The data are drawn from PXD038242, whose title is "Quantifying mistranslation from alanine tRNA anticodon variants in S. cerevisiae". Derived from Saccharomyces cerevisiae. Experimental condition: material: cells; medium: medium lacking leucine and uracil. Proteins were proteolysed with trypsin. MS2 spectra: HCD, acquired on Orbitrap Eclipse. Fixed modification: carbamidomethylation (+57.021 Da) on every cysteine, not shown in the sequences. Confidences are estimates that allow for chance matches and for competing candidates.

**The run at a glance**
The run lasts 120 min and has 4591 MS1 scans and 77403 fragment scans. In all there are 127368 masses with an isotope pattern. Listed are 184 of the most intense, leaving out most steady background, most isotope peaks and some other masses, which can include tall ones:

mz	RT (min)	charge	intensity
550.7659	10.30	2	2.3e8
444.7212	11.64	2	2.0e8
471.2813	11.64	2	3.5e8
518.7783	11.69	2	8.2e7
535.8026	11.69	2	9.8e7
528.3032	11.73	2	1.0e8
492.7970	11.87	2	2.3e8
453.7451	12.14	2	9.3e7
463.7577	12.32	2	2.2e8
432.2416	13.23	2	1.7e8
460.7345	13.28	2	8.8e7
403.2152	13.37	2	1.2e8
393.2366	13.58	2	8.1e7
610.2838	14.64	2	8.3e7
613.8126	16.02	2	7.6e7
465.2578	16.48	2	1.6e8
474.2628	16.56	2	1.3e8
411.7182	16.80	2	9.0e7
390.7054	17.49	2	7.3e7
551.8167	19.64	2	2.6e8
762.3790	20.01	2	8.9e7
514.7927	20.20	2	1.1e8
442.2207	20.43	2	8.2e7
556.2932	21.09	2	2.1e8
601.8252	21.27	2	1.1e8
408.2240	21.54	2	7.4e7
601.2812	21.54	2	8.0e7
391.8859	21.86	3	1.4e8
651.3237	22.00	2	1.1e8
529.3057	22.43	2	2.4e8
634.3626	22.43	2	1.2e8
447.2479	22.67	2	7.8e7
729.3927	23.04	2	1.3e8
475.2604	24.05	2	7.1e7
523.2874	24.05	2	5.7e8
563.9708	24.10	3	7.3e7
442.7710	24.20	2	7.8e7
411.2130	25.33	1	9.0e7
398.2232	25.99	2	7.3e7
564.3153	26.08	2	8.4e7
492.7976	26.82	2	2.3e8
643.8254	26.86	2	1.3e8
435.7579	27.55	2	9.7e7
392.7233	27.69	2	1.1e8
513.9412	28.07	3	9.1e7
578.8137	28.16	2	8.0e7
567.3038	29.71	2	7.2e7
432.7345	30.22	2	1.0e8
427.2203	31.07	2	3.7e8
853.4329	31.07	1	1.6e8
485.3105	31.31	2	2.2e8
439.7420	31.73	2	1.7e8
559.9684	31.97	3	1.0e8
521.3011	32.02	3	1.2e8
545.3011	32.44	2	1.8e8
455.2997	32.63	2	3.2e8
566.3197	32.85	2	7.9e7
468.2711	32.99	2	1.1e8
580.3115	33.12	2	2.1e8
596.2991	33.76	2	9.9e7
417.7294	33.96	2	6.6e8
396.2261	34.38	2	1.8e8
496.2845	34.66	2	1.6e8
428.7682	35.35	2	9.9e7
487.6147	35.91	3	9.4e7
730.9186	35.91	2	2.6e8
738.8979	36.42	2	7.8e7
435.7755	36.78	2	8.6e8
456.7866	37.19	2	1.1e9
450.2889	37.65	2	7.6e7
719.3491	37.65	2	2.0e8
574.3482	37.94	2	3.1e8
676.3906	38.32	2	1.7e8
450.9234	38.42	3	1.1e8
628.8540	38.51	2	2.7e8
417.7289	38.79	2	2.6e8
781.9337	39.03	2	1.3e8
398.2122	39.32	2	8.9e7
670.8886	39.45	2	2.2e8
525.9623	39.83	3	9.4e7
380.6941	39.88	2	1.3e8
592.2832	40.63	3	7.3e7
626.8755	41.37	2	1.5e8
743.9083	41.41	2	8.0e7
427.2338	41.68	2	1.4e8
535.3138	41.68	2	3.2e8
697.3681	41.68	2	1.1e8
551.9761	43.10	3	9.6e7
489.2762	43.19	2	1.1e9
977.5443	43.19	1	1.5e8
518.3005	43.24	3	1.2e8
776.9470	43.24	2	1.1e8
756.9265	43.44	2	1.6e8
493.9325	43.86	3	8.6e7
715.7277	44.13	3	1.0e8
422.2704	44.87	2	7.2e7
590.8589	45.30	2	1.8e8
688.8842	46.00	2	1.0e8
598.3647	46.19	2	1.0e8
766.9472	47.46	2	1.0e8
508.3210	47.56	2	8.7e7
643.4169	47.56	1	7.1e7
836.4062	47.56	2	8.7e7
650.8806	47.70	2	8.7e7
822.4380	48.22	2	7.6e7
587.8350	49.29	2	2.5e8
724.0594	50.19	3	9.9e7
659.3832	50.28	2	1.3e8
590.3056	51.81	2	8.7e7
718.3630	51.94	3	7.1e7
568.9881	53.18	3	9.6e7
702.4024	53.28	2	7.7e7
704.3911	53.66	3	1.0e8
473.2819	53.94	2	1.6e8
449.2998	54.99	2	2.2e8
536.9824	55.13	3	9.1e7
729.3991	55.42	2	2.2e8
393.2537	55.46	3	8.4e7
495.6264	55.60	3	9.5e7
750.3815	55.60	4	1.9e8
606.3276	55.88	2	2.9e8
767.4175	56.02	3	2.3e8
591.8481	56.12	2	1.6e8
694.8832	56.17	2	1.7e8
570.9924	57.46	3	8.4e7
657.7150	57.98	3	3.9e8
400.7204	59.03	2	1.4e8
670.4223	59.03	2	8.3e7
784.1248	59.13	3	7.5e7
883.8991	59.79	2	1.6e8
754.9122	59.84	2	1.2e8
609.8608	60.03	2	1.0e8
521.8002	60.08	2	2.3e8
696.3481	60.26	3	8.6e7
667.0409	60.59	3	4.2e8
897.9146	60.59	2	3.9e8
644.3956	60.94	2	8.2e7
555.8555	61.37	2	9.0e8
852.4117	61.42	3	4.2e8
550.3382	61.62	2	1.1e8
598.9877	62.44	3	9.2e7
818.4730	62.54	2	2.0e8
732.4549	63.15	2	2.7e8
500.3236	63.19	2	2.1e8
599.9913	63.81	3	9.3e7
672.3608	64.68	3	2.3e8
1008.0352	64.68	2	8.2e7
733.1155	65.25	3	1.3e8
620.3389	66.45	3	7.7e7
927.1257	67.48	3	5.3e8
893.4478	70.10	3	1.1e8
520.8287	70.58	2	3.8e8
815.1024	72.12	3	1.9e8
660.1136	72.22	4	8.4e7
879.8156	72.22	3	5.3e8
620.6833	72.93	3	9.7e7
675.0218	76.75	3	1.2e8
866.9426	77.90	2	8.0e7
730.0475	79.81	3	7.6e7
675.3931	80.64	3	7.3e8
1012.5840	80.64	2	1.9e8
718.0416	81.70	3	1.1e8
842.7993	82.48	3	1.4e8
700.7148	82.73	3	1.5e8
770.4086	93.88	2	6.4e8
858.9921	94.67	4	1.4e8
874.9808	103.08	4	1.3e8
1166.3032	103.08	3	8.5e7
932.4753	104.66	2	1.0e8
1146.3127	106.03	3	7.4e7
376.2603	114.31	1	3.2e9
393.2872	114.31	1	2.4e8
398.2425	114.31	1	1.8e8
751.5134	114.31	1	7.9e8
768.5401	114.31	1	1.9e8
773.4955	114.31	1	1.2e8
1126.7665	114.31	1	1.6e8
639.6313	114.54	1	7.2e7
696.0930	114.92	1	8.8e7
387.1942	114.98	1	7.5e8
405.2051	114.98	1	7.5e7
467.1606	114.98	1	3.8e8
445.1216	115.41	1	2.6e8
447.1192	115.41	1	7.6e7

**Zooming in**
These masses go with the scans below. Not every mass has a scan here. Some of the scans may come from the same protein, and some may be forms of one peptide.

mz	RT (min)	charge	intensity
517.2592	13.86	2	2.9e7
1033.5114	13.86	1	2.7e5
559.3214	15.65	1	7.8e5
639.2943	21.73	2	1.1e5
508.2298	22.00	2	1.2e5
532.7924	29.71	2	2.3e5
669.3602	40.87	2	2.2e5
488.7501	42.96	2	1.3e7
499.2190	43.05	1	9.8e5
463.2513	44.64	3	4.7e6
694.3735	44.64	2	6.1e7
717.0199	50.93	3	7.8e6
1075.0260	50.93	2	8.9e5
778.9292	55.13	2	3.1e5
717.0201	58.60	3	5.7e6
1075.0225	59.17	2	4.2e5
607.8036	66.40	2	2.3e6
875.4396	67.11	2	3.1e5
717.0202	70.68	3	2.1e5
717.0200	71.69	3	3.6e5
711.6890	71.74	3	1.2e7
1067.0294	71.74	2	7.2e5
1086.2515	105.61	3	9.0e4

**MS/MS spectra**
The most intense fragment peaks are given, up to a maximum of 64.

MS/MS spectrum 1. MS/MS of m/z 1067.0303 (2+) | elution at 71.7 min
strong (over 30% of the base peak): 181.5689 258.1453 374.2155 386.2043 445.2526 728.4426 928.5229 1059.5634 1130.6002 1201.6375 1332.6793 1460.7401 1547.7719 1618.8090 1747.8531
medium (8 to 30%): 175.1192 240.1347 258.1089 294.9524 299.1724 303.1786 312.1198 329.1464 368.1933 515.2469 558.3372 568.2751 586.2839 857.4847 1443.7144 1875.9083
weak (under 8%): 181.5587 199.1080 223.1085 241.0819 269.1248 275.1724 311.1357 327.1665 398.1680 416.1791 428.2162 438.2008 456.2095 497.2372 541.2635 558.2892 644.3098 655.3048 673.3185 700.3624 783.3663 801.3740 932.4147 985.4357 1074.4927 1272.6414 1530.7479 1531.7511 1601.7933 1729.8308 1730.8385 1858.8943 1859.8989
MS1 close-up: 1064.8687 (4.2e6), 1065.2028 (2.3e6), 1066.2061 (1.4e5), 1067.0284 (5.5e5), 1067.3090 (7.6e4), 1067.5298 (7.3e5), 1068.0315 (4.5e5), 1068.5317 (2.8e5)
Peak identities: y1+ 175.1192, b2-H2O+ 240.1347, internal QE 258.1089, b2+ 258.1453, internal K(+42.01)Q 299.1724, y2+ 303.1786, internal QEA-H2O 311.1357, internal QEA 329.1464, b3-H2O+ 368.1933, y3+ 374.2155, b3+ 386.2043, internal QEAS 416.1791, internal K(+42.01)QE 428.2162, y4+ 445.2526, b4-H2O+ 497.2372, b4+ 515.2469, a5+ 558.2892, y5+ 558.3372, b5-H2O+ 568.2751, b5+ 586.2839, b6-H2O+ 655.3048, b6+ 673.3185, y6+ 728.4426, b7-H2O+ 783.3663, b7+ 801.3740, y7+ 857.4847, y8+ 928.5229, b8+ 932.4147, b9-H2O+ 985.4357, y9+ 1059.5634, b10+ 1074.4927, y10+ 1130.6002, y11+ 1201.6375, y12+ 1332.6793, y13-NH3+ 1443.7144, y13+ 1460.7401, y14-NH3+ 1530.7479, y14-NH3+ M+1 1531.7511, y14+ 1547.7719, y15-NH3+ 1601.7933, y15+ 1618.8090, y16-H2O+ 1729.8308, y16-NH3+ 1730.8385, y16+ 1747.8531, y17-NH3+ 1858.8943, y17-NH3+ M+1 1859.8989, y17+ 1875.9083
Top candidate: SK(+42.01)QEASQMAAMAEK(+42.01)LAAQR - good, 90%

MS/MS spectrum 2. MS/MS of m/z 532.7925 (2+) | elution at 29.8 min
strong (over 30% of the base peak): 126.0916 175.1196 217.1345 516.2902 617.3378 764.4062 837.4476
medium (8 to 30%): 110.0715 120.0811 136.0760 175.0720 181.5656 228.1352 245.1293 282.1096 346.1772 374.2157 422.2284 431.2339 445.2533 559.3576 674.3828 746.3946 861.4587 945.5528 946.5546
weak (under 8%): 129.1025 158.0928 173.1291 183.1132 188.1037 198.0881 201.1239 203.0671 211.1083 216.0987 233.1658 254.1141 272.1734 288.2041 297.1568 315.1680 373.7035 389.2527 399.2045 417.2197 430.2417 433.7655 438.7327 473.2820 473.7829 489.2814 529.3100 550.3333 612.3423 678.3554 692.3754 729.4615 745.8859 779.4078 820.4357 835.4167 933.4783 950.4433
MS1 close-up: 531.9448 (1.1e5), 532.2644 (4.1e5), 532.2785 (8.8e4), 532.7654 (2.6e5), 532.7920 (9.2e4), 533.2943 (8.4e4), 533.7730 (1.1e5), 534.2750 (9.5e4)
Peak identities: imm(K(ac)-NH3) 126.0916, imm(Y) 136.0760, y1-NH3+ 158.0928, y1+ 175.1196, b2-NH3+ 211.1083, b2+ 228.1352, y2+ 288.2041, y3+ 389.2527, y4+ 559.3576, y5+ 674.3828, y6+ 837.4476
Top candidate: GK(+42.01)YDK(+42.01)TLR - good, 90%

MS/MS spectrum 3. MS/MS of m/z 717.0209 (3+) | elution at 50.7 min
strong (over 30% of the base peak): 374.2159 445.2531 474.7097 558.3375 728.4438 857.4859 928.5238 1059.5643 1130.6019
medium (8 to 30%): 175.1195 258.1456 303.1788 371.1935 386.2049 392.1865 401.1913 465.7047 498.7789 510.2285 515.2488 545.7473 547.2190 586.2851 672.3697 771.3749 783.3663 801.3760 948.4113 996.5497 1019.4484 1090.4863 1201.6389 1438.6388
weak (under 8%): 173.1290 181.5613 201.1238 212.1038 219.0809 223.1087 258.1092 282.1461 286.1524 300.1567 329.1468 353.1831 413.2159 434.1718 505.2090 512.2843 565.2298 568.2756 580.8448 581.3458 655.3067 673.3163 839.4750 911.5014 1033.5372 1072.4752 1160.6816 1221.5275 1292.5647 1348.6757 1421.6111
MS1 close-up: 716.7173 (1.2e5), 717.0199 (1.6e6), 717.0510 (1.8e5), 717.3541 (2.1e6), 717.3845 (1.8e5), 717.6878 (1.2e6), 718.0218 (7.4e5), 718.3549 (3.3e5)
Against scan 1, this peptide measures about 15.99 Da heavier. Shared peaks include that scan's y4+, y5+, y6+, y7+, y8+, y9+, y10+ and y11+. Shifted by that mass: scan 1's b8+ to 948.4113, b10+ to 1090.4863, y12+ to 1348.6757.
Peak identities: y1+ 175.1195, internal M(+15.99)A 219.0809, internal QE 258.1092, b2+ 258.1456, internal EK(+42.01)-H2O 282.1461, y2-NH3+ 286.1524, internal EK(+42.01) 300.1567, y2+ 303.1788, internal QEA 329.1468, internal AEK(+42.01)-H2O 353.1831, internal AEK(+42.01) 371.1935, y3+ 374.2159, b3+ 386.2049, b7-H2O++ 392.1865, b7++ 401.1913, internal ASQM(+15.99) 434.1718, y4+ 445.2531, b8-H2O++ 465.7047, b8++ 474.7097, b9++ 510.2285, b4+ 515.2488, b10++ 545.7473, y5+ 558.3375, b5-H2O+ 568.2756, b5+ 586.2851, b6-H2O+ 655.3067, b6+ 673.3163, y6+ 728.4438, b7-H2O+ 783.3663, b7+ 801.3760, y7-H2O+ 839.4750, y7+ 857.4859, y8-NH3+ 911.5014, y8+ 928.5238, b8+ 948.4113, b9+ 1019.4484, y9+ 1059.5643, b10-H2O+ 1072.4752, b10+ 1090.4863, y10+ 1130.6019, y11+ 1201.6389, b11+ 1221.5275, b12+ 1292.5647, y12+ 1348.6757, b13+ 1421.6111
Top candidate: SK(+42.01)QEASQM(+15.99)AAMAEK(+42.01)LAAQR - fair, 75% or none of these - speculative, 25%

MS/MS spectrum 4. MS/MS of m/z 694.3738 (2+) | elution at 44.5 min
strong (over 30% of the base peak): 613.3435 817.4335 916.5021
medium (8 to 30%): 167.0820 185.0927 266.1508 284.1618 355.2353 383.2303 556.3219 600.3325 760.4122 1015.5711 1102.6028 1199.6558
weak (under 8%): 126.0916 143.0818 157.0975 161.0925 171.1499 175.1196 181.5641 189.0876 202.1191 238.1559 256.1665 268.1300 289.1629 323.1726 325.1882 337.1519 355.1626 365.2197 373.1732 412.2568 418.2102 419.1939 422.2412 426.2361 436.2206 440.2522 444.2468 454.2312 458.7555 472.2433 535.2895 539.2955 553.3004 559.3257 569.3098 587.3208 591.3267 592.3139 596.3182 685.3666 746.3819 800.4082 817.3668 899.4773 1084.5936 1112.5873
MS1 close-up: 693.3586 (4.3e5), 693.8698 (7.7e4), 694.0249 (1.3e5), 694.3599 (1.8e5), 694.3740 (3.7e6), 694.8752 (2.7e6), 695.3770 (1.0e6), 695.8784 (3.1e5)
Peak identities: imm(K(ac)-NH3) 126.0916, internal VG 157.0975, a2+ 161.0925, internal PS-H2O 167.0820, y1+ 175.1196, internal PS 185.0927, b2+ 189.0876, internal VVG 256.1665, internal PSV-H2O 266.1508, b3-H2O+ 268.1300, internal PSV 284.1618, y2+ 289.1629, internal GPK(+42.01) 325.1882, b4-H2O+ 355.1626, b4+ 373.1732, internal PSVV 383.2303, internal PSVVG 440.2522, a5+ 444.2468, b5-H2O+ 454.2312, y8++ 458.7555, b5+ 472.2433, y4-NH3+ 539.2955, b6-H2O+ 553.3004, y4+ 556.3219, internal PSVVGF 587.3208, y11-H2O++ 591.3267, y5-NH3+ 596.3182, y11++ 600.3325, y5+ 613.3435, parent-H2O++ 685.3666, y6+ 760.4122, y7-NH3+ 800.4082, y7+ 817.4335, y8-NH3+ 899.4773, y8+ 916.5021, y9+ 1015.5711, y10-H2O+ 1084.5936, y10+ 1102.6028, y11+ 1199.6558
Top candidate: STPSVVGFGPK(+42.01)NR - firm, 99%

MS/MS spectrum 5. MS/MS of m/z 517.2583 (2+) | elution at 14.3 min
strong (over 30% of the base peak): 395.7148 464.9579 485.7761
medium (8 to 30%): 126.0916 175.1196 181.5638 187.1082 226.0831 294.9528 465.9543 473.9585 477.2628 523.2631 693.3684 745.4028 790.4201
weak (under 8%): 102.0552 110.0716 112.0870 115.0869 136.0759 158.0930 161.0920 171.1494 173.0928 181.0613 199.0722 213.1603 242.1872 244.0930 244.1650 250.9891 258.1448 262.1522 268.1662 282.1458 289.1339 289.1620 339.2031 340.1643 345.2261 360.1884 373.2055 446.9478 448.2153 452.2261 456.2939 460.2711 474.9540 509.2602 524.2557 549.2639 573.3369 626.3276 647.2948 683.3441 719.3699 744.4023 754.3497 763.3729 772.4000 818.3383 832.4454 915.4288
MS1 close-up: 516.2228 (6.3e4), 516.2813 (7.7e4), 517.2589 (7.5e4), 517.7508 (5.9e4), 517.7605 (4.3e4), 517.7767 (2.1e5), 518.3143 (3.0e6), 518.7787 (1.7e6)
Peak identities: a1+ 102.0552, imm(R-NH3) 112.0870, imm(K(ac)-NH3) 126.0916, imm(Y) 136.0759, y1-NH3+ 158.0930, y1+ 175.1196, b2-H2O+ 226.0831, b2+ 244.0930, y2+ 289.1620, internal PK(+42.01)A 339.2031, y6++ 395.7148, y3+ 452.2261, y4+ 523.2631, y5+ 693.3684, y6+ 790.4201
Top candidate: ENPK(+42.01)AYNR - firm, 99%

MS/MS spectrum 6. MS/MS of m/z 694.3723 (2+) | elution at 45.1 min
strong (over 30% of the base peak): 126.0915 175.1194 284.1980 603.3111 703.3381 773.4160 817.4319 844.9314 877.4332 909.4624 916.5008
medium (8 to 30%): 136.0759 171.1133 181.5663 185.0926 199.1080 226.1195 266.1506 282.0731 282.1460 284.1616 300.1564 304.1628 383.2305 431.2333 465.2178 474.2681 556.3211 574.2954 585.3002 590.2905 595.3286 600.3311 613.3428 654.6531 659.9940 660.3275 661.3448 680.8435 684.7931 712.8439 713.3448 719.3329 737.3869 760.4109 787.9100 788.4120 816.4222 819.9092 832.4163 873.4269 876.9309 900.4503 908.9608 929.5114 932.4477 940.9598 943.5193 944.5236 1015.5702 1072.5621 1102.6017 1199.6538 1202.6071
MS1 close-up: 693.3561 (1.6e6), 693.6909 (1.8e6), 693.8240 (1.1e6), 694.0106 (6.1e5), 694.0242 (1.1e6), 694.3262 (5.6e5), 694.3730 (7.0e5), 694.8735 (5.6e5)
The same precursor as scan 4. The peaks in common include scan 4's y5+, y6+, y7+, y8+, y9+, y10+, y11+ and y11++.
Peak identities: imm(K(ac)-NH3) 126.0915, y1+ 175.1194, internal PSV-H2O 266.1506, internal PSV 284.1616, internal PSVV 383.2305, y4+ 556.3211, y11++ 600.3311, y5+ 613.3428, y6+ 760.4109, y7+ 817.4319, b9+ 832.4163, y8+ 916.5008, y9+ 1015.5702, y10+ 1102.6017, y11+ 1199.6538
Top candidate: STPSVVGFGPK(+42.01)NR - firm, 99%

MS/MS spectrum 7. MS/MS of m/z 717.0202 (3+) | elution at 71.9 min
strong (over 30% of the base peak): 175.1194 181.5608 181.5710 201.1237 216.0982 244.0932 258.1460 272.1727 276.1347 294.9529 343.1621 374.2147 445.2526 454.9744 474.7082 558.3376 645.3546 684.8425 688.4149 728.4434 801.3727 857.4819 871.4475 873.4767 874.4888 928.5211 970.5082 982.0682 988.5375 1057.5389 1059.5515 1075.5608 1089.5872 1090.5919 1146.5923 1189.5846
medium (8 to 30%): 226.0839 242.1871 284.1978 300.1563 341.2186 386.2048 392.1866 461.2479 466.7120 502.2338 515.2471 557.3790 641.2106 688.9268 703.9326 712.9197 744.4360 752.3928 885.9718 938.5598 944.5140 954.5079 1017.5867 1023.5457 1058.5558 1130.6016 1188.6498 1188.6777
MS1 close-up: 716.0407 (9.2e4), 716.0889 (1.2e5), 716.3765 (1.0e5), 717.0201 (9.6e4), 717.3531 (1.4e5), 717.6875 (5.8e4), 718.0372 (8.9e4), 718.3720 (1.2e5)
Against scan 1, this peptide measures about 15.99 Da heavier. Shared peaks include scan 1's b7+, y1+, y3+, y4+, y5+, y6+, y7+ and y8+. Moved by the same mass: scan 1's y9+ to 1075.5608, y10+ to 1146.5923.
Peak identities: y1+ 175.1194, b2+ 258.1460, y3+ 374.2147, b3+ 386.2048, b7-H2O++ 392.1866, y4+ 445.2526, b8++ 466.7120, b9++ 502.2338, b4+ 515.2471, y5+ 558.3376, y6+ 728.4434, b7+ 801.3727, y7+ 857.4819, y8+ 928.5211, y9-H2O+ 1057.5389, y9+ 1075.5608, y10+ 1146.5923
Top candidate: SK(+42.01)QEASQMAAM(+15.99)AEK(+42.01)LAAQR - fair, 75% or SK(+42.01)QEASQM(+15.99)AAMAEK(+42.01)LAAQR - speculative, 10%
The peaks do not settle the modification site.

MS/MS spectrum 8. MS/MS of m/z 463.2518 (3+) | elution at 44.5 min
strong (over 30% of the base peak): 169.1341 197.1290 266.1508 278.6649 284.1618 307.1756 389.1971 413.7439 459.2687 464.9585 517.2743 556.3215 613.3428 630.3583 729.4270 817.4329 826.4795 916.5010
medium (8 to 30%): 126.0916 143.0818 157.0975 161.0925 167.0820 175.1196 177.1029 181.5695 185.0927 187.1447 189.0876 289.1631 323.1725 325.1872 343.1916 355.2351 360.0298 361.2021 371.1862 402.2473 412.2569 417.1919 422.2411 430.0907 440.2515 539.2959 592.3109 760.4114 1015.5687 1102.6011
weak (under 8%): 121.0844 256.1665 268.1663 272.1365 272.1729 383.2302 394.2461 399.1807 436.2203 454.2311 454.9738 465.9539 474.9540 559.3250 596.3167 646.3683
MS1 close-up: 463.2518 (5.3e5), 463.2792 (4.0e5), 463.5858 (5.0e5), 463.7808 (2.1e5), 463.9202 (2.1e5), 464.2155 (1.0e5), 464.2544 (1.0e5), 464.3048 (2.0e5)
Same neutral mass as scan 4, at another charge and at about the same time. The peaks in common include that scan's y2+, y4+, y5+, y6+, y7+, y8+, y9+ and y10+.
Peak identities: imm(K(ac)-NH3) 126.0916, internal VG 157.0975, a2+ 161.0925, internal PS-H2O 167.0820, y1+ 175.1196, internal PS 185.0927, b2+ 189.0876, internal VVG 256.1665, internal PSV-H2O 266.1508, internal PK(+42.01) 268.1663, y2-NH3+ 272.1365, y4++ 278.6649, internal PSV 284.1618, y2+ 289.1631, y5++ 307.1756, internal GPK(+42.01) 325.1872, internal PSVV 383.2302, internal PSVVG 440.2515, b5-H2O+ 454.2311, y3+ 459.2687, y4-NH3+ 539.2959, y4+ 556.3215, y5-NH3+ 596.3167, y5+ 613.3428, y6+ 760.4114, y7+ 817.4329, y8+ 916.5010, y9+ 1015.5687, y10+ 1102.6011
Top candidate: STPSVVGFGPK(+42.01)NR - firm, 99%
Probably co-isolated: VPVIDLNR/2 at m/z 463.28, with b2+ 197.1290, y3+ 402.2473, y4+ 517.2743, y5+ 630.3583, y6+ 729.4270, y7+ 826.4795

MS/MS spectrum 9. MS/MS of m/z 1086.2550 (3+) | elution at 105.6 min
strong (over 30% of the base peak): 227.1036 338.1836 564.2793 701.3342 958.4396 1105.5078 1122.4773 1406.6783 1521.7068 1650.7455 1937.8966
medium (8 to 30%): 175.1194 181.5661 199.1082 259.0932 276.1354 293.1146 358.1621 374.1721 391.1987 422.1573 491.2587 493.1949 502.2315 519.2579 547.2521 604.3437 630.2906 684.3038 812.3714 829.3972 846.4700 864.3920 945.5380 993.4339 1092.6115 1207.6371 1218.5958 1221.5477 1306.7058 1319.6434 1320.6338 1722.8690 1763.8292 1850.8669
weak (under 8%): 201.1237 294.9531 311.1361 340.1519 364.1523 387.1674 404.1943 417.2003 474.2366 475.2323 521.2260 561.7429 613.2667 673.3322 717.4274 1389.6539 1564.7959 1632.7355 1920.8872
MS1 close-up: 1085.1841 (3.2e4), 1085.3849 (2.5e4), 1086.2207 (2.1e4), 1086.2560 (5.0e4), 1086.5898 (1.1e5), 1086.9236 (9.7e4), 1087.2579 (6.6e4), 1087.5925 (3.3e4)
Peak identities: y1+ 175.1194, b2+ 201.1237, y5-NH3+ 474.2366, y5+ 491.2587, y6+ 604.3437, y7+ 717.4274, y8+ 846.4700, y9+ 945.5380, y10+ 1092.6115, y11+ 1207.6371, y12+ 1306.7058, y14+ 1564.7959, y16+ 1722.8690
Top candidate: VTEPVTK(+42.01)ALAQAK(+42.01)LSAEEVDFVEIIGGTTR - speculative, 35% or none of these - fair, 65%

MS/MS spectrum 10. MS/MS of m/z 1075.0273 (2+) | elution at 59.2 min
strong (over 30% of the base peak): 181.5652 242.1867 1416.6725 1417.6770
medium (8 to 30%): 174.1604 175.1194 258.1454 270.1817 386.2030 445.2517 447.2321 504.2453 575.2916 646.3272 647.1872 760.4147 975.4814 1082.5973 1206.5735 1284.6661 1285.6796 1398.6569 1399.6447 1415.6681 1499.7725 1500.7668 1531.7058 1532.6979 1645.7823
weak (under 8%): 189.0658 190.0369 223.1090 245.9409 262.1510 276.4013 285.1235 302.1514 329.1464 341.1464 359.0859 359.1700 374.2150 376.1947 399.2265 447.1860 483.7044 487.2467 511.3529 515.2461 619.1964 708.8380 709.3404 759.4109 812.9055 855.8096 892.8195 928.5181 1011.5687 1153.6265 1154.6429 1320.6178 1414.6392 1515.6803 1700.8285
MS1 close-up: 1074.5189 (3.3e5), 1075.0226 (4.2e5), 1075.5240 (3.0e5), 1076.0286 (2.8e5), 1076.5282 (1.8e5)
Peak identities: y1+ 175.1194, b2+ 258.1454, y3+ 374.2150, b3+ 386.2030, y4+ 445.2517, b4+ 515.2461, y8+ 928.5181, y12-CH4SO+ 1284.6661, y12-CH4SO+ M+1 1285.6796, y14-CH4SO+ 1499.7725, y14-CH4SO+ M+1 1500.7668
Top candidate: SK(+42.01)QEASQM(+15.99)AAMAEK(+42.01)LAAQR - speculative, 25% or SK(+42.01)QEASQMAAM(+15.99)AEK(+42.01)LAAQR - speculative, 10% or none of these - fair, 65%
The peaks do not settle the modification site.

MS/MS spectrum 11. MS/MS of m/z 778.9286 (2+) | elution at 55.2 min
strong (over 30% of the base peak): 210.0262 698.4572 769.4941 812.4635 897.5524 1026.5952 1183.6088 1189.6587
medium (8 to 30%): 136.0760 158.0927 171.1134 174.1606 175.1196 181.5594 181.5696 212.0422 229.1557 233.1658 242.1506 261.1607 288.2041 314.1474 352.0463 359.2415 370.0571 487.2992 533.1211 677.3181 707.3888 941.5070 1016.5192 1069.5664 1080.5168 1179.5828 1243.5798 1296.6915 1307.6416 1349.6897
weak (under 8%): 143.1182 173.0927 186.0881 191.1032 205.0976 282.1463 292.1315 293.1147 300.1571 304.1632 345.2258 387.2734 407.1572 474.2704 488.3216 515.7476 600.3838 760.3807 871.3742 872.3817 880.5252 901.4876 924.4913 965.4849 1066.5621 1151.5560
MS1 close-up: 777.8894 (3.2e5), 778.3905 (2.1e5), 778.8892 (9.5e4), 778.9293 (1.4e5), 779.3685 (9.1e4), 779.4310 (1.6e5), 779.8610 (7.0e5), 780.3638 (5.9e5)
Peak identities: imm(K(ac)) 143.1182, y1-NH3+ 158.0927, y1+ 175.1196, a2+ 233.1658, b2+ 261.1607, y2+ 345.2258, y3+ 474.2704, y6+ 812.4635, y7+ 941.5070, b9-NH3+ 1066.5621, y8+ 1069.5664, y9+ 1183.6088, y10+ 1296.6915
Top candidate: FLINQEPQLEK(+42.01)R - firm, 99%

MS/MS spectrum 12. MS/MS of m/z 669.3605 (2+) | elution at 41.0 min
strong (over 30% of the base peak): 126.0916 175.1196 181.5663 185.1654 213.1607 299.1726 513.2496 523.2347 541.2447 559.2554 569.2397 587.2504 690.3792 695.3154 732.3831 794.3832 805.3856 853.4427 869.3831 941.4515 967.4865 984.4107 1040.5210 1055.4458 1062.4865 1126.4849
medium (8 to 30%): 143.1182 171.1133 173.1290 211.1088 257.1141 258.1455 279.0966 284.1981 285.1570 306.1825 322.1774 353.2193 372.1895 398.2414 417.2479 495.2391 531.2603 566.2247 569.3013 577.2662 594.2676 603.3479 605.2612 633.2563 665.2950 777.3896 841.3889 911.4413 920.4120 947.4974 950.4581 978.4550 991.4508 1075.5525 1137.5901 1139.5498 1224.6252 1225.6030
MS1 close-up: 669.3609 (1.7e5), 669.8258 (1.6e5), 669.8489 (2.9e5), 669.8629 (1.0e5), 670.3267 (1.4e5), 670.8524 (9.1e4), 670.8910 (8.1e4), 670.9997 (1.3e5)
Peak identities: imm(K(ac)-NH3) 126.0916, imm(K(ac)) 143.1182, a2+ 173.1290, y1+ 175.1196, b3-H2O+ 353.2193, y3+ 417.2479, y9++ 569.3013, y5+ 603.3479, y6+ 690.3792, y7+ 853.4427, y8-NH3+ 950.4581, y8+ 967.4865, y9+ 1137.5901, y10+ 1224.6252
Top candidate: ISK(+42.01)NYSSVIER - firm, 99%
Probably co-isolated: IVAADGFVEM(+15.99)DR/2 at m/z 669.83, with b2+ 213.1607, b3+ 284.1981, y4+ 566.2247, y5+ 665.2950, y7+ 869.3831, y8+ 984.4107, y9+ 1055.4458, y10+ 1126.4849

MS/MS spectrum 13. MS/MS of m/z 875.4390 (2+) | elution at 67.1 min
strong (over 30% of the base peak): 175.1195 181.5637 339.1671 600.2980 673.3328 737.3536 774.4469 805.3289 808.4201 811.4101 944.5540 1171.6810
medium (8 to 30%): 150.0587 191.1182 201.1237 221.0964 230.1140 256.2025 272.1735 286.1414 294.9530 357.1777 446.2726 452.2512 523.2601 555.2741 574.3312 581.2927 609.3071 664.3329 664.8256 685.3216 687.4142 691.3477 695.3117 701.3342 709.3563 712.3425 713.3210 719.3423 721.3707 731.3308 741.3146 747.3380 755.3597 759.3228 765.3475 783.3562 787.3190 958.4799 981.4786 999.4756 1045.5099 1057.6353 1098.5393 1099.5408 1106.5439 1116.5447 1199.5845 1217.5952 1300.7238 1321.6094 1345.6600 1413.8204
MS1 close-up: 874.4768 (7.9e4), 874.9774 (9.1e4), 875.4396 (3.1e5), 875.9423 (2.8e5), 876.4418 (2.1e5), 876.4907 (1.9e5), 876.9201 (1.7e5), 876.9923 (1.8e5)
Peak identities: y1+ 150.0587, a2+ 191.1182, y2+ 221.0964, internal GEK(+42.01)-H2O 339.1671, internal GEK(+42.01) 357.1777, b9++ 523.2601, b11-H2O++ 600.2980, b11++ 609.3071, b12-H2O++ 664.3329, b12-NH3++ 664.8256, b12++ 673.3328, b6-NH3+ 695.3117, b6+ 712.3425, b7+ 811.4101, b8+ 958.4799, b9+ 1045.5099, b10-H2O+ 1098.5393, b10+ 1116.5447, b11-H2O+ 1199.5845, b11+ 1217.5952, b12+ 1345.6600
Top candidate: FAGEK(+42.01)HVFSATQLAAM - firm, 99%

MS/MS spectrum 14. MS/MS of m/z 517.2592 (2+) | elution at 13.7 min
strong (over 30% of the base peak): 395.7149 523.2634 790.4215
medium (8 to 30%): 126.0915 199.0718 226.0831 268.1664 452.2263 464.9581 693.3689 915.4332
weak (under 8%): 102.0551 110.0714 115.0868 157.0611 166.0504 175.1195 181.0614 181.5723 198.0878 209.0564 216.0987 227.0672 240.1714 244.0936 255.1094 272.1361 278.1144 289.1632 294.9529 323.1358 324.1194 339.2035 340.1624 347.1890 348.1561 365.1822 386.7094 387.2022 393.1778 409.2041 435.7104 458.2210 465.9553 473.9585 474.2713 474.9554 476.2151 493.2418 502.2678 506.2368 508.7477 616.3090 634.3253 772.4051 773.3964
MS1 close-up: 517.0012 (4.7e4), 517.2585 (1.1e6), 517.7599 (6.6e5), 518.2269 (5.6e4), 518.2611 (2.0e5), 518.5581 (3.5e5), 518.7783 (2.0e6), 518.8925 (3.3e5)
The same precursor as scan 5. The peaks in common include scan 5's b2+, y1+, y2+, y3+, y4+, y5+, y6+ and y6++.
Peak identities: a1+ 102.0551, imm(K(ac)-NH3) 126.0915, y1+ 175.1195, a2+ 216.0987, b2-H2O+ 226.0831, b2-NH3+ 227.0672, internal PK(+42.01)-CO 240.1714, b2+ 244.0936, internal PK(+42.01) 268.1664, y2-NH3+ 272.1361, internal YN 278.1144, y2+ 289.1632, b3-H2O+ 323.1358, b3-NH3+ 324.1194, internal PK(+42.01)A 339.2035, y5++ 347.1890, y6-NH3++ 387.2022, y6++ 395.7149, y3+ 452.2263, b4-H2O+ 493.2418, internal PK(+42.01)AY 502.2678, y4-NH3+ 506.2368, parent-NH3++ 508.7477, y4+ 523.2634, internal PK(+42.01)AYN 616.3090, y5+ 693.3689, y6-NH3+ 773.3964, y6+ 790.4215
Top candidate: ENPK(+42.01)AYNR - firm, 99%

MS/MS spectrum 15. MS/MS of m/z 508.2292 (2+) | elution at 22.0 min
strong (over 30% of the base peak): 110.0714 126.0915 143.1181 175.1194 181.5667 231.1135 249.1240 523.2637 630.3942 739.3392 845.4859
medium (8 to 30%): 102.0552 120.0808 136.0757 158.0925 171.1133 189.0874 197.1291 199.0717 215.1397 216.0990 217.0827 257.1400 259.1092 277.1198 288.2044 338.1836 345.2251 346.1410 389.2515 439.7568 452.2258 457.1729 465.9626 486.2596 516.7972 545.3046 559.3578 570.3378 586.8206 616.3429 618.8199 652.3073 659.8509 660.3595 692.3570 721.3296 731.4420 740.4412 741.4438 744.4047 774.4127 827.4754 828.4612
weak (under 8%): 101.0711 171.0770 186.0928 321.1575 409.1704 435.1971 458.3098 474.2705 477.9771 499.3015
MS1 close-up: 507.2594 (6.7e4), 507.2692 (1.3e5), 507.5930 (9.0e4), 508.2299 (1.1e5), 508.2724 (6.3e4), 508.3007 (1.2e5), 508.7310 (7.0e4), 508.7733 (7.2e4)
Peak identities: a1+ 102.0552, imm(F) 120.0808, imm(Y) 136.0757, y1-NH3+ 158.0925, y1+ 175.1194, a2+ 249.1240, b2-H2O+ 259.1092, b2+ 277.1198, y2-NH3+ 321.1575, y2+ 338.1836, b3-H2O+ 346.1410, y3-NH3+ 435.1971, y3+ 452.2258, y4+ 523.2637, y5+ 652.3073, y6-H2O+ 721.3296, y6+ 739.3392
Top candidate: EFSEANYR - firm, 99%

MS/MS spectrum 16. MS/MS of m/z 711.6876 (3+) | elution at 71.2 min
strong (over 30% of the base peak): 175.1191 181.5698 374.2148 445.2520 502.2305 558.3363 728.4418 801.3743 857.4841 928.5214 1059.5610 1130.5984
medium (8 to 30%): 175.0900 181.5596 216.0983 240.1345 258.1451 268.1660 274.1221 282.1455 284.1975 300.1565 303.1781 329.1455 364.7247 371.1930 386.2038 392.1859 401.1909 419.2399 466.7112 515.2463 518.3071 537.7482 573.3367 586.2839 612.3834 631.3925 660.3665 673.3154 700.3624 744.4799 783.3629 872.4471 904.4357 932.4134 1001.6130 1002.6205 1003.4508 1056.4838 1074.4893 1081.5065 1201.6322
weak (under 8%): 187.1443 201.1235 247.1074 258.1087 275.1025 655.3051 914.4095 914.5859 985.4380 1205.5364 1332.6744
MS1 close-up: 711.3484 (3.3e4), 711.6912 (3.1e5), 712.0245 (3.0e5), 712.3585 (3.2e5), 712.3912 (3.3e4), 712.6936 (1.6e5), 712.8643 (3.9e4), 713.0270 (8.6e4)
Same neutral mass as scan 1, at another charge. Recurring here: that scan's y5+, y6+, y7+, y8+, y9+, y10+, y11+ and y12+.
Peak identities: y1+ 175.1191, internal SQ 216.0983, b2-H2O+ 240.1345, internal QE 258.1087, b2+ 258.1451, internal MAA 274.1221, internal EK(+42.01)-H2O 282.1455, internal K(+42.01)L 284.1975, internal EK(+42.01) 300.1565, y2+ 303.1781, internal QEA 329.1455, y6++ 364.7247, internal AEK(+42.01) 371.1930, y3+ 374.2148, b3+ 386.2038, b7-H2O++ 392.1859, b7++ 401.1909, y4+ 445.2520, b8++ 466.7112, b9++ 502.2305, b4+ 515.2463, b10++ 537.7482, y5+ 558.3363, b5+ 586.2839, b6-H2O+ 655.3051, b6+ 673.3154, y6+ 728.4418, b7-H2O+ 783.3629, b7+ 801.3743, y7+ 857.4841, b8-H2O+ 914.4095, y8+ 928.5214, b8+ 932.4134, b9-H2O+ 985.4380, b9+ 1003.4508, b10-H2O+ 1056.4838, y9+ 1059.5610, b10+ 1074.4893, y10+ 1130.5984, y11+ 1201.6322, b11+ 1205.5364, y12+ 1332.6744
Top candidate: SK(+42.01)QEASQMAAMAEK(+42.01)LAAQR - fair, 75% or none of these - speculative, 25%

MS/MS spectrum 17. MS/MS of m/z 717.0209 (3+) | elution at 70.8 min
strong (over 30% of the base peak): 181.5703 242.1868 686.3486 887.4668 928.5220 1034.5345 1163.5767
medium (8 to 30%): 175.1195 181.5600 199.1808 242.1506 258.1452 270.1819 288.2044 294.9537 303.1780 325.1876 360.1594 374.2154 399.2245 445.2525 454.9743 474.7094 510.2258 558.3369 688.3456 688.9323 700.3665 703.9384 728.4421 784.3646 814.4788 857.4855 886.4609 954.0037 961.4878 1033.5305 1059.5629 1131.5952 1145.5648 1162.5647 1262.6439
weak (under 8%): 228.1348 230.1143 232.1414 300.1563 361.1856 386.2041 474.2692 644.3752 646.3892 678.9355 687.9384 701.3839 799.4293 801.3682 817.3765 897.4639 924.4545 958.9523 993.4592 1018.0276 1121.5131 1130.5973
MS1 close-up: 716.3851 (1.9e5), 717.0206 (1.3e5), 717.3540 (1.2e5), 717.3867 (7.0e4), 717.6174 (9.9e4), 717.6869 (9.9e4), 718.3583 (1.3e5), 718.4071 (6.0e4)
Against scan 1, the neutral mass is about 15.99 Da heavier. Shared peaks include scan 1's y3+, y4+, y5+, y6+, y7+, y8+, y9+ and y10+.
Peak identities: y1+ 175.1195, b2+ 258.1452, y2+ 303.1780, y3+ 374.2154, b3+ 386.2041, y4+ 445.2525, b8++ 474.7094, b9++ 510.2258, y5+ 558.3369, y6+ 728.4421, b7+ 801.3682, y7+ 857.4855, y8+ 928.5220, y9+ 1059.5629, y10+ 1130.5973
Top candidate: SK(+42.01)QEASQM(+15.99)AAMAEK(+42.01)LAAQR - good, 90%

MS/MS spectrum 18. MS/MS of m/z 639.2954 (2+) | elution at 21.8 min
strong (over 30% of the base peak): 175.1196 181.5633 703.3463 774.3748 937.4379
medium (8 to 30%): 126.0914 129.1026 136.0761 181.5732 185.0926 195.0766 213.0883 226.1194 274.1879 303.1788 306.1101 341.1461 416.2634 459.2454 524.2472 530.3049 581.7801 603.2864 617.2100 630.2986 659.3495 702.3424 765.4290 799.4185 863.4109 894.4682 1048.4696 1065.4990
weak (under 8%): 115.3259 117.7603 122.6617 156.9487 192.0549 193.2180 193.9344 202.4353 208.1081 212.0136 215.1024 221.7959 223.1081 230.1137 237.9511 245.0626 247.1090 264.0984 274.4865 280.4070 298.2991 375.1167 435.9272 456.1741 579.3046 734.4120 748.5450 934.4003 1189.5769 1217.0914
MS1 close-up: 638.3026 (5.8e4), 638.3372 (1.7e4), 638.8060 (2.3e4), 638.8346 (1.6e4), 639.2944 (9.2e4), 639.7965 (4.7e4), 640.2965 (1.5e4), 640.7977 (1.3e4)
Peak identities: imm(Y) 136.0761, y1+ 175.1196, a2+ 185.0926, b2-H2O+ 195.0766, b2+ 213.0883, internal PQ 226.1194, y2+ 303.1788, b3+ 341.1461, y3+ 416.2634, y8-H2O++ 524.2472, y4+ 530.3049, y9++ 581.7801, y5+ 659.3495, y6+ 774.3748, y7+ 937.4379, y8-NH3+ 1048.4696, y8+ 1065.4990
Top candidate: DPQYDENIQR - firm, 99%

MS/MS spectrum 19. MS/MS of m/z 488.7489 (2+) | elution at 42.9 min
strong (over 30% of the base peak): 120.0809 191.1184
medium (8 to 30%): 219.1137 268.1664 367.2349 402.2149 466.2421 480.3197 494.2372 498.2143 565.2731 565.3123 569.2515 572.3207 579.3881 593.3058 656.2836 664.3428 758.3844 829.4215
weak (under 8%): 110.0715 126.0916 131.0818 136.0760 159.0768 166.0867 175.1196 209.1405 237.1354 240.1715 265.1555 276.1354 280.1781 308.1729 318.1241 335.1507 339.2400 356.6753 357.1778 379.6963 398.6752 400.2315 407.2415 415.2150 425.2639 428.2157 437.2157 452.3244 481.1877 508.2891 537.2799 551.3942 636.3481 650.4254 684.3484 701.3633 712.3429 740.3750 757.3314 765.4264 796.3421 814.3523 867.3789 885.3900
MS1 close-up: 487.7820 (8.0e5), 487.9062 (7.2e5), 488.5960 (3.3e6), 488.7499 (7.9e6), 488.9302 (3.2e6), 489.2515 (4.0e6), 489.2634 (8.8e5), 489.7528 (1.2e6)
Peak identities: imm(H) 110.0715, imm(F) 120.0809, imm(K(ac)-NH3) 126.0916, y1+ 166.0867, a2+ 191.1184, internal HV-CO 209.1405, b2+ 219.1137, internal HV 237.1354, y2+ 265.1555, b3+ 276.1354, internal K(+42.01)H-CO 280.1781, internal K(+42.01)H 308.1729, b6++ 356.6753, internal GEK(+42.01) 357.1778, y6++ 379.6963, y3+ 402.2149, internal K(+42.01)HV 407.2415, y7++ 415.2150, internal AGEK(+42.01) 428.2157, internal EK(+42.01)H 437.2157, internal GEK(+42.01)H 494.2372, y4+ 572.3207, a6+ 684.3484, y5+ 701.3633, b6+ 712.3429, y6-H2O+ 740.3750, y6+ 758.3844, y7+ 829.4215
Top candidate: FAGEK(+42.01)HVF - firm, 99%

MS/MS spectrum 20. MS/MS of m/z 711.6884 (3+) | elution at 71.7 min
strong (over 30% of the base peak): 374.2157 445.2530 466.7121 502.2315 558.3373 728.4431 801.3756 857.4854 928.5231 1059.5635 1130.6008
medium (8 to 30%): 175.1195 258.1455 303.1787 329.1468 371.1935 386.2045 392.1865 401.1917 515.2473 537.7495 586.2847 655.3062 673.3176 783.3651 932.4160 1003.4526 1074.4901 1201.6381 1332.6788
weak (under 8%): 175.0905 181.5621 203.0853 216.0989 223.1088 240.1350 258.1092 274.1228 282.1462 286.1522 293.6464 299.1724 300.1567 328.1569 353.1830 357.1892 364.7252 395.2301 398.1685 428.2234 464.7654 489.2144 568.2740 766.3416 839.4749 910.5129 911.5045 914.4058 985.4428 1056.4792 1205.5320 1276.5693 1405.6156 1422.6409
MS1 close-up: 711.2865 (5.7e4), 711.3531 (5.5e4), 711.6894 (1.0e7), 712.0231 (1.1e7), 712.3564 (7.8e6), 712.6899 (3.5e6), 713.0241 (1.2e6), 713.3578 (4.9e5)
The same neutral mass as scan 1, in a different charge state and at about the same time. Shared peaks include that scan's y5+, y6+, y7+, y8+, y9+, y10+, y11+ and y12+.
Peak identities: internal MA-CO 175.0905, y1+ 175.1195, internal MA 203.0853, internal SQ 216.0989, b2-H2O+ 240.1350, internal QE 258.1092, b2+ 258.1455, internal MAA 274.1228, internal EK(+42.01)-H2O 282.1462, y2-NH3+ 286.1522, b5++ 293.6464, internal K(+42.01)Q 299.1724, internal EK(+42.01) 300.1567, y2+ 303.1787, b6-H2O++ 328.1569, internal QEA 329.1468, internal AEK(+42.01)-H2O 353.1830, y3-NH3+ 357.1892, y6++ 364.7252, internal AEK(+42.01) 371.1935, y3+ 374.2157, b3+ 386.2045, b7-H2O++ 392.1865, b7++ 401.1917, y4-NH3+ 428.2234, y4+ 445.2530, y8++ 464.7654, b8++ 466.7121, b9++ 502.2315, b4+ 515.2473, b10++ 537.7495, y5+ 558.3373, b5-H2O+ 568.2740, b5+ 586.2847, b6-H2O+ 655.3062, b6+ 673.3176, y6+ 728.4431, b7-H2O+ 783.3651, b7+ 801.3756, y7-H2O+ 839.4749, y7+ 857.4854, y8-H2O+ 910.5129, y8-NH3+ 911.5045, b8-H2O+ 914.4058, y8+ 928.5231, b8+ 932.4160, b9-H2O+ 985.4428, b9+ 1003.4526, b10-H2O+ 1056.4792, y9+ 1059.5635, b10+ 1074.4901, y10+ 1130.6008, y11+ 1201.6381, b11+ 1205.5320, b12+ 1276.5693, y12+ 1332.6788, b13+ 1405.6156
Top candidate: SK(+42.01)QEASQMAAMAEK(+42.01)LAAQR - tentative, 50% or (+42.01)-SKQEASQMAAMAEK(+42.01)LAAQR - speculative, 10% or none of these - tentative, 40%
The peaks do not settle the modification site.

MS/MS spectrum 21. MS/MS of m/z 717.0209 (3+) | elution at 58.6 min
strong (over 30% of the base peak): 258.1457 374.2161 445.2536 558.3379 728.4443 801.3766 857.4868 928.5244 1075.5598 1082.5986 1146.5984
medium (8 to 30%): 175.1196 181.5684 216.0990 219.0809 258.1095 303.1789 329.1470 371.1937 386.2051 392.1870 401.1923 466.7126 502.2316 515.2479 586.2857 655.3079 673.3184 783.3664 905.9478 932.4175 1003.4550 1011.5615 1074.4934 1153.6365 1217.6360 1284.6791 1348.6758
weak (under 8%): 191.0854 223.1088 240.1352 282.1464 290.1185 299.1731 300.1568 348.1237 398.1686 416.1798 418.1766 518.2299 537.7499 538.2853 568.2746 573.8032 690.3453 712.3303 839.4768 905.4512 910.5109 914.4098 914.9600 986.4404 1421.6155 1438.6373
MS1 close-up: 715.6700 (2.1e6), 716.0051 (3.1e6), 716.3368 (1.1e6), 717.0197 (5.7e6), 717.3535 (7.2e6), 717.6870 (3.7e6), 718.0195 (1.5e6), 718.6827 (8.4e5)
The same precursor as scan 17, but 12 min earlier. A modification may sit on another residue here, which would move the fragments between the two sites. Shared peaks include scan 17's y1+, y2+, y3+, y4+, y5+, y6+, y7+ and y8+.
Peak identities: y1+ 175.1196, internal AM(+15.99)-CO 191.0854, internal SQ 216.0990, internal AM(+15.99) 219.0809, b2-H2O+ 240.1352, internal QE 258.1095, b2+ 258.1457, internal EK(+42.01)-H2O 282.1464, internal AAM(+15.99) 290.1185, internal K(+42.01)Q 299.1731, internal EK(+42.01) 300.1568, y2+ 303.1789, internal QEA 329.1470, internal M(+15.99)AE 348.1237, internal AEK(+42.01) 371.1937, y3+ 374.2161, b3+ 386.2051, b7-H2O++ 392.1870, b7++ 401.1923, internal QEAS 416.1798, internal ASQM 418.1766, y4+ 445.2536, b8++ 466.7126, b9++ 502.2316, b4+ 515.2479, internal M(+15.99)AEK(+42.01) 518.2299, b10++ 537.7499, y9++ 538.2853, y5+ 558.3379, b5-H2O+ 568.2746, y10++ 573.8032, b5+ 586.2857, b6-H2O+ 655.3079, b6+ 673.3184, y6+ 728.4443, b7-H2O+ 783.3664, b7+ 801.3766, y7-H2O+ 839.4768, y7+ 857.4868, y8-H2O+ 910.5109, b8-H2O+ 914.4098, y8+ 928.5244, b8+ 932.4175, b9+ 1003.4550, y9-CH4SO+ 1011.5615, b10+ 1074.4934, y9+ 1075.5598, y10-CH4SO+ 1082.5986, y10+ 1146.5984, y11-CH4SO+ 1153.6365, y11+ 1217.6360, y12-CH4SO+ 1284.6791, y12+ 1348.6758, b13+ 1421.6155
Top candidate: SK(+42.01)QEASQMAAM(+15.99)AEK(+42.01)LAAQR - good, 90%

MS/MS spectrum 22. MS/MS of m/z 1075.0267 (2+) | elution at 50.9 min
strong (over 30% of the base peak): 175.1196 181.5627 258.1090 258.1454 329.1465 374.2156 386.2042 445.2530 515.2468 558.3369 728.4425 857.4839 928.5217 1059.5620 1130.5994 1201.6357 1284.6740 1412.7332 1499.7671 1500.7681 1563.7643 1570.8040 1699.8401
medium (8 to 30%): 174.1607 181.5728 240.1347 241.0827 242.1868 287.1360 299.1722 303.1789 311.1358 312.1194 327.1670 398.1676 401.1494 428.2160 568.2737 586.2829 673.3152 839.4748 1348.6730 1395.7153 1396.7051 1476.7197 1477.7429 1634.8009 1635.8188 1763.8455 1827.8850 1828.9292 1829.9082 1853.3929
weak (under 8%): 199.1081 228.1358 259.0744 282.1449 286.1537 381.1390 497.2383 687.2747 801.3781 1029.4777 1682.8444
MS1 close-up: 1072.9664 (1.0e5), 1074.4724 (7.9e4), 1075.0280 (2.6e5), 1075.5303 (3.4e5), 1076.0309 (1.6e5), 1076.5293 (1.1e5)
The same neutral mass as scan 17, at another charge, but 20 min earlier. The peaks in common include scan 17's y3+, y4+, y5+, y6+, y7+, y8+, y9+ and y10+.
Peak identities: y1+ 175.1196, b2-H2O+ 240.1347, internal QE 258.1090, b2+ 258.1454, y2-NH3+ 286.1537, internal ASQ 287.1360, internal K(+42.01)Q 299.1722, y2+ 303.1789, internal QEA-H2O 311.1358, internal QEA 329.1465, y3+ 374.2156, b3+ 386.2042, internal K(+42.01)QE 428.2160, y4+ 445.2530, b4-H2O+ 497.2383, b4+ 515.2468, y5+ 558.3369, b5-H2O+ 568.2737, b5+ 586.2829, b6+ 673.3152, y6+ 728.4425, b7+ 801.3781, y7-H2O+ 839.4748, y7+ 857.4839, y8+ 928.5217, y9+ 1059.5620, y10+ 1130.5994, y11+ 1201.6357, y12-CH4SO+ 1284.6740, y12+ 1348.6730, y13-CH4SO+ 1412.7332, y13+ 1476.7197, y14-CH4SO+ 1499.7671, y14-CH4SO+ M+1 1500.7681, y14+ 1563.7643, y15-CH4SO+ 1570.8040, y15+ 1634.8009, y16-CH4SO+ 1699.8401, y16+ 1763.8455
Top candidate: SK(+42.01)QEASQM(+15.99)AAMAEK(+42.01)LAAQR - good, 90%

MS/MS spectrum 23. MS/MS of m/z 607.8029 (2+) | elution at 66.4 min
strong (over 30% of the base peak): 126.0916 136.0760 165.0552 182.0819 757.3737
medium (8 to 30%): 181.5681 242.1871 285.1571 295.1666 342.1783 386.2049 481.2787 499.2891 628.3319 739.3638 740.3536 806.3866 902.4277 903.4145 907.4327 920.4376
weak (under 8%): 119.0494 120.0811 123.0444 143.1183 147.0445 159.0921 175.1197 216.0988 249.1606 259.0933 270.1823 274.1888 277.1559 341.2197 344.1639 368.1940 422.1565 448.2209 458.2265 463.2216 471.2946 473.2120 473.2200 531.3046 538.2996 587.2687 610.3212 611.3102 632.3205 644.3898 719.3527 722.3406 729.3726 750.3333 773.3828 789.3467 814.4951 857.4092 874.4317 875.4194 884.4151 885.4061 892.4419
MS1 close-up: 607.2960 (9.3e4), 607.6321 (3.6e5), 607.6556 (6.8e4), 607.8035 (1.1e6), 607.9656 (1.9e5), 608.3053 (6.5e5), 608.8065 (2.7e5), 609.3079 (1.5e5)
Peak identities: imm(K(ac)-NH3) 126.0916, imm(Y) 136.0760, a1+ 143.1183, y1+ 182.0819, internal NT 216.0988, internal EE 259.0933, y2-H2O+ 277.1559, b2+ 285.1571, y2+ 295.1666, b3-H2O+ 368.1940, b3+ 386.2049, internal EEY 422.1565, y3+ 458.2265, a4+ 471.2946, b4-H2O+ 481.2787, b4+ 499.2891, y4+ 587.2687, b5-H2O+ 610.3212, b5-NH3+ 611.3102, b5+ 628.3319, b6-H2O+ 739.3638, b6-NH3+ 740.3536, b6+ 757.3737, a7+ 892.4419, b7-H2O+ 902.4277, b7-NH3+ 903.4145, b7+ 920.4376
Top candidate: K(+42.01)NTLEEYIY - firm, 98%

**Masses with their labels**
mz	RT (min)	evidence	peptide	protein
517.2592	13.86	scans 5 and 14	ENPK(+42.01)AYNR	SSE1
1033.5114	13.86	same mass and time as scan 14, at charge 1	ENPK(+42.01)AYNR	SSE1
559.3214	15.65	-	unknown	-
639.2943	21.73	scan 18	DPQYDENIQR	SAC3
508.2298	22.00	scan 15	EFSEANYR	SAC3
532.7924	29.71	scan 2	GK(+42.01)YDK(+42.01)TLR	SAC3
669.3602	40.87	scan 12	ISK(+42.01)NYSSVIER	SAC3
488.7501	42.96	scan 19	FAGEK(+42.01)HVF	SSE1
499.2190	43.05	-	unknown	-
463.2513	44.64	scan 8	STPSVVGFGPK(+42.01)NR	SSE1
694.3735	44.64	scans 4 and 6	STPSVVGFGPK(+42.01)NR	SSE1
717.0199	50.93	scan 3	SK(+42.01)QEASQM(+15.99)AAMAEK(+42.01)LAAQR (uncertain)	SSE1, if the peptide is right
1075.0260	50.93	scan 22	SK(+42.01)QEASQM(+15.99)AAMAEK(+42.01)LAAQR	SSE1
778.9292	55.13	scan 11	FLINQEPQLEK(+42.01)R	SAC3
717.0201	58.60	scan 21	SK(+42.01)QEASQMAAM(+15.99)AEK(+42.01)LAAQR	SSE1
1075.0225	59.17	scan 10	SK(+42.01)QEASQM(+15.99)AAMAEK(+42.01)LAAQR (only a guess)	SSE1, if the peptide is right
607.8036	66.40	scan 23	K(+42.01)NTLEEYIY	SSE1
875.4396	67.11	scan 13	FAGEK(+42.01)HVFSATQLAAM	SSE1
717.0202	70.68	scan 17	SK(+42.01)QEASQM(+15.99)AAMAEK(+42.01)LAAQR	SSE1
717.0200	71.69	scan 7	SK(+42.01)QEASQMAAM(+15.99)AEK(+42.01)LAAQR (site uncertain)	SSE1
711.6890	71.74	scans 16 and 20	SK(+42.01)QEASQMAAMAEK(+42.01)LAAQR (uncertain)	SSE1, if the peptide is right
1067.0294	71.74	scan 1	SK(+42.01)QEASQMAAMAEK(+42.01)LAAQR	SSE1
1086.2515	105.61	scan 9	VTEPVTK(+42.01)ALAQAK(+42.01)LSAEEVDFVEIIGGTTR (only a guess)	SSE1, if the peptide is right

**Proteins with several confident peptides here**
- Scans 1, 4, 5, 6, 7, 8, 13, 14, 17, 19, 21, 22 and 23: 6 peptides of Heat shock protein homolog SSE1 (SSE1, P32589). These scans cover residues 35-47, 106-121, 259-266, 571-579 and 655-673 of its 693 residues. Scans 3, 9, 10, 16 and 20 may belong here too.
- Scans 2, 11, 12, 15 and 18: 5 peptides of Nuclear mRNA export protein SAC3 (SAC3, P46674). These scans cover residues 121-132, 376-385, 750-757, 1038-1048 and 1082-1089 of its 1301 residues.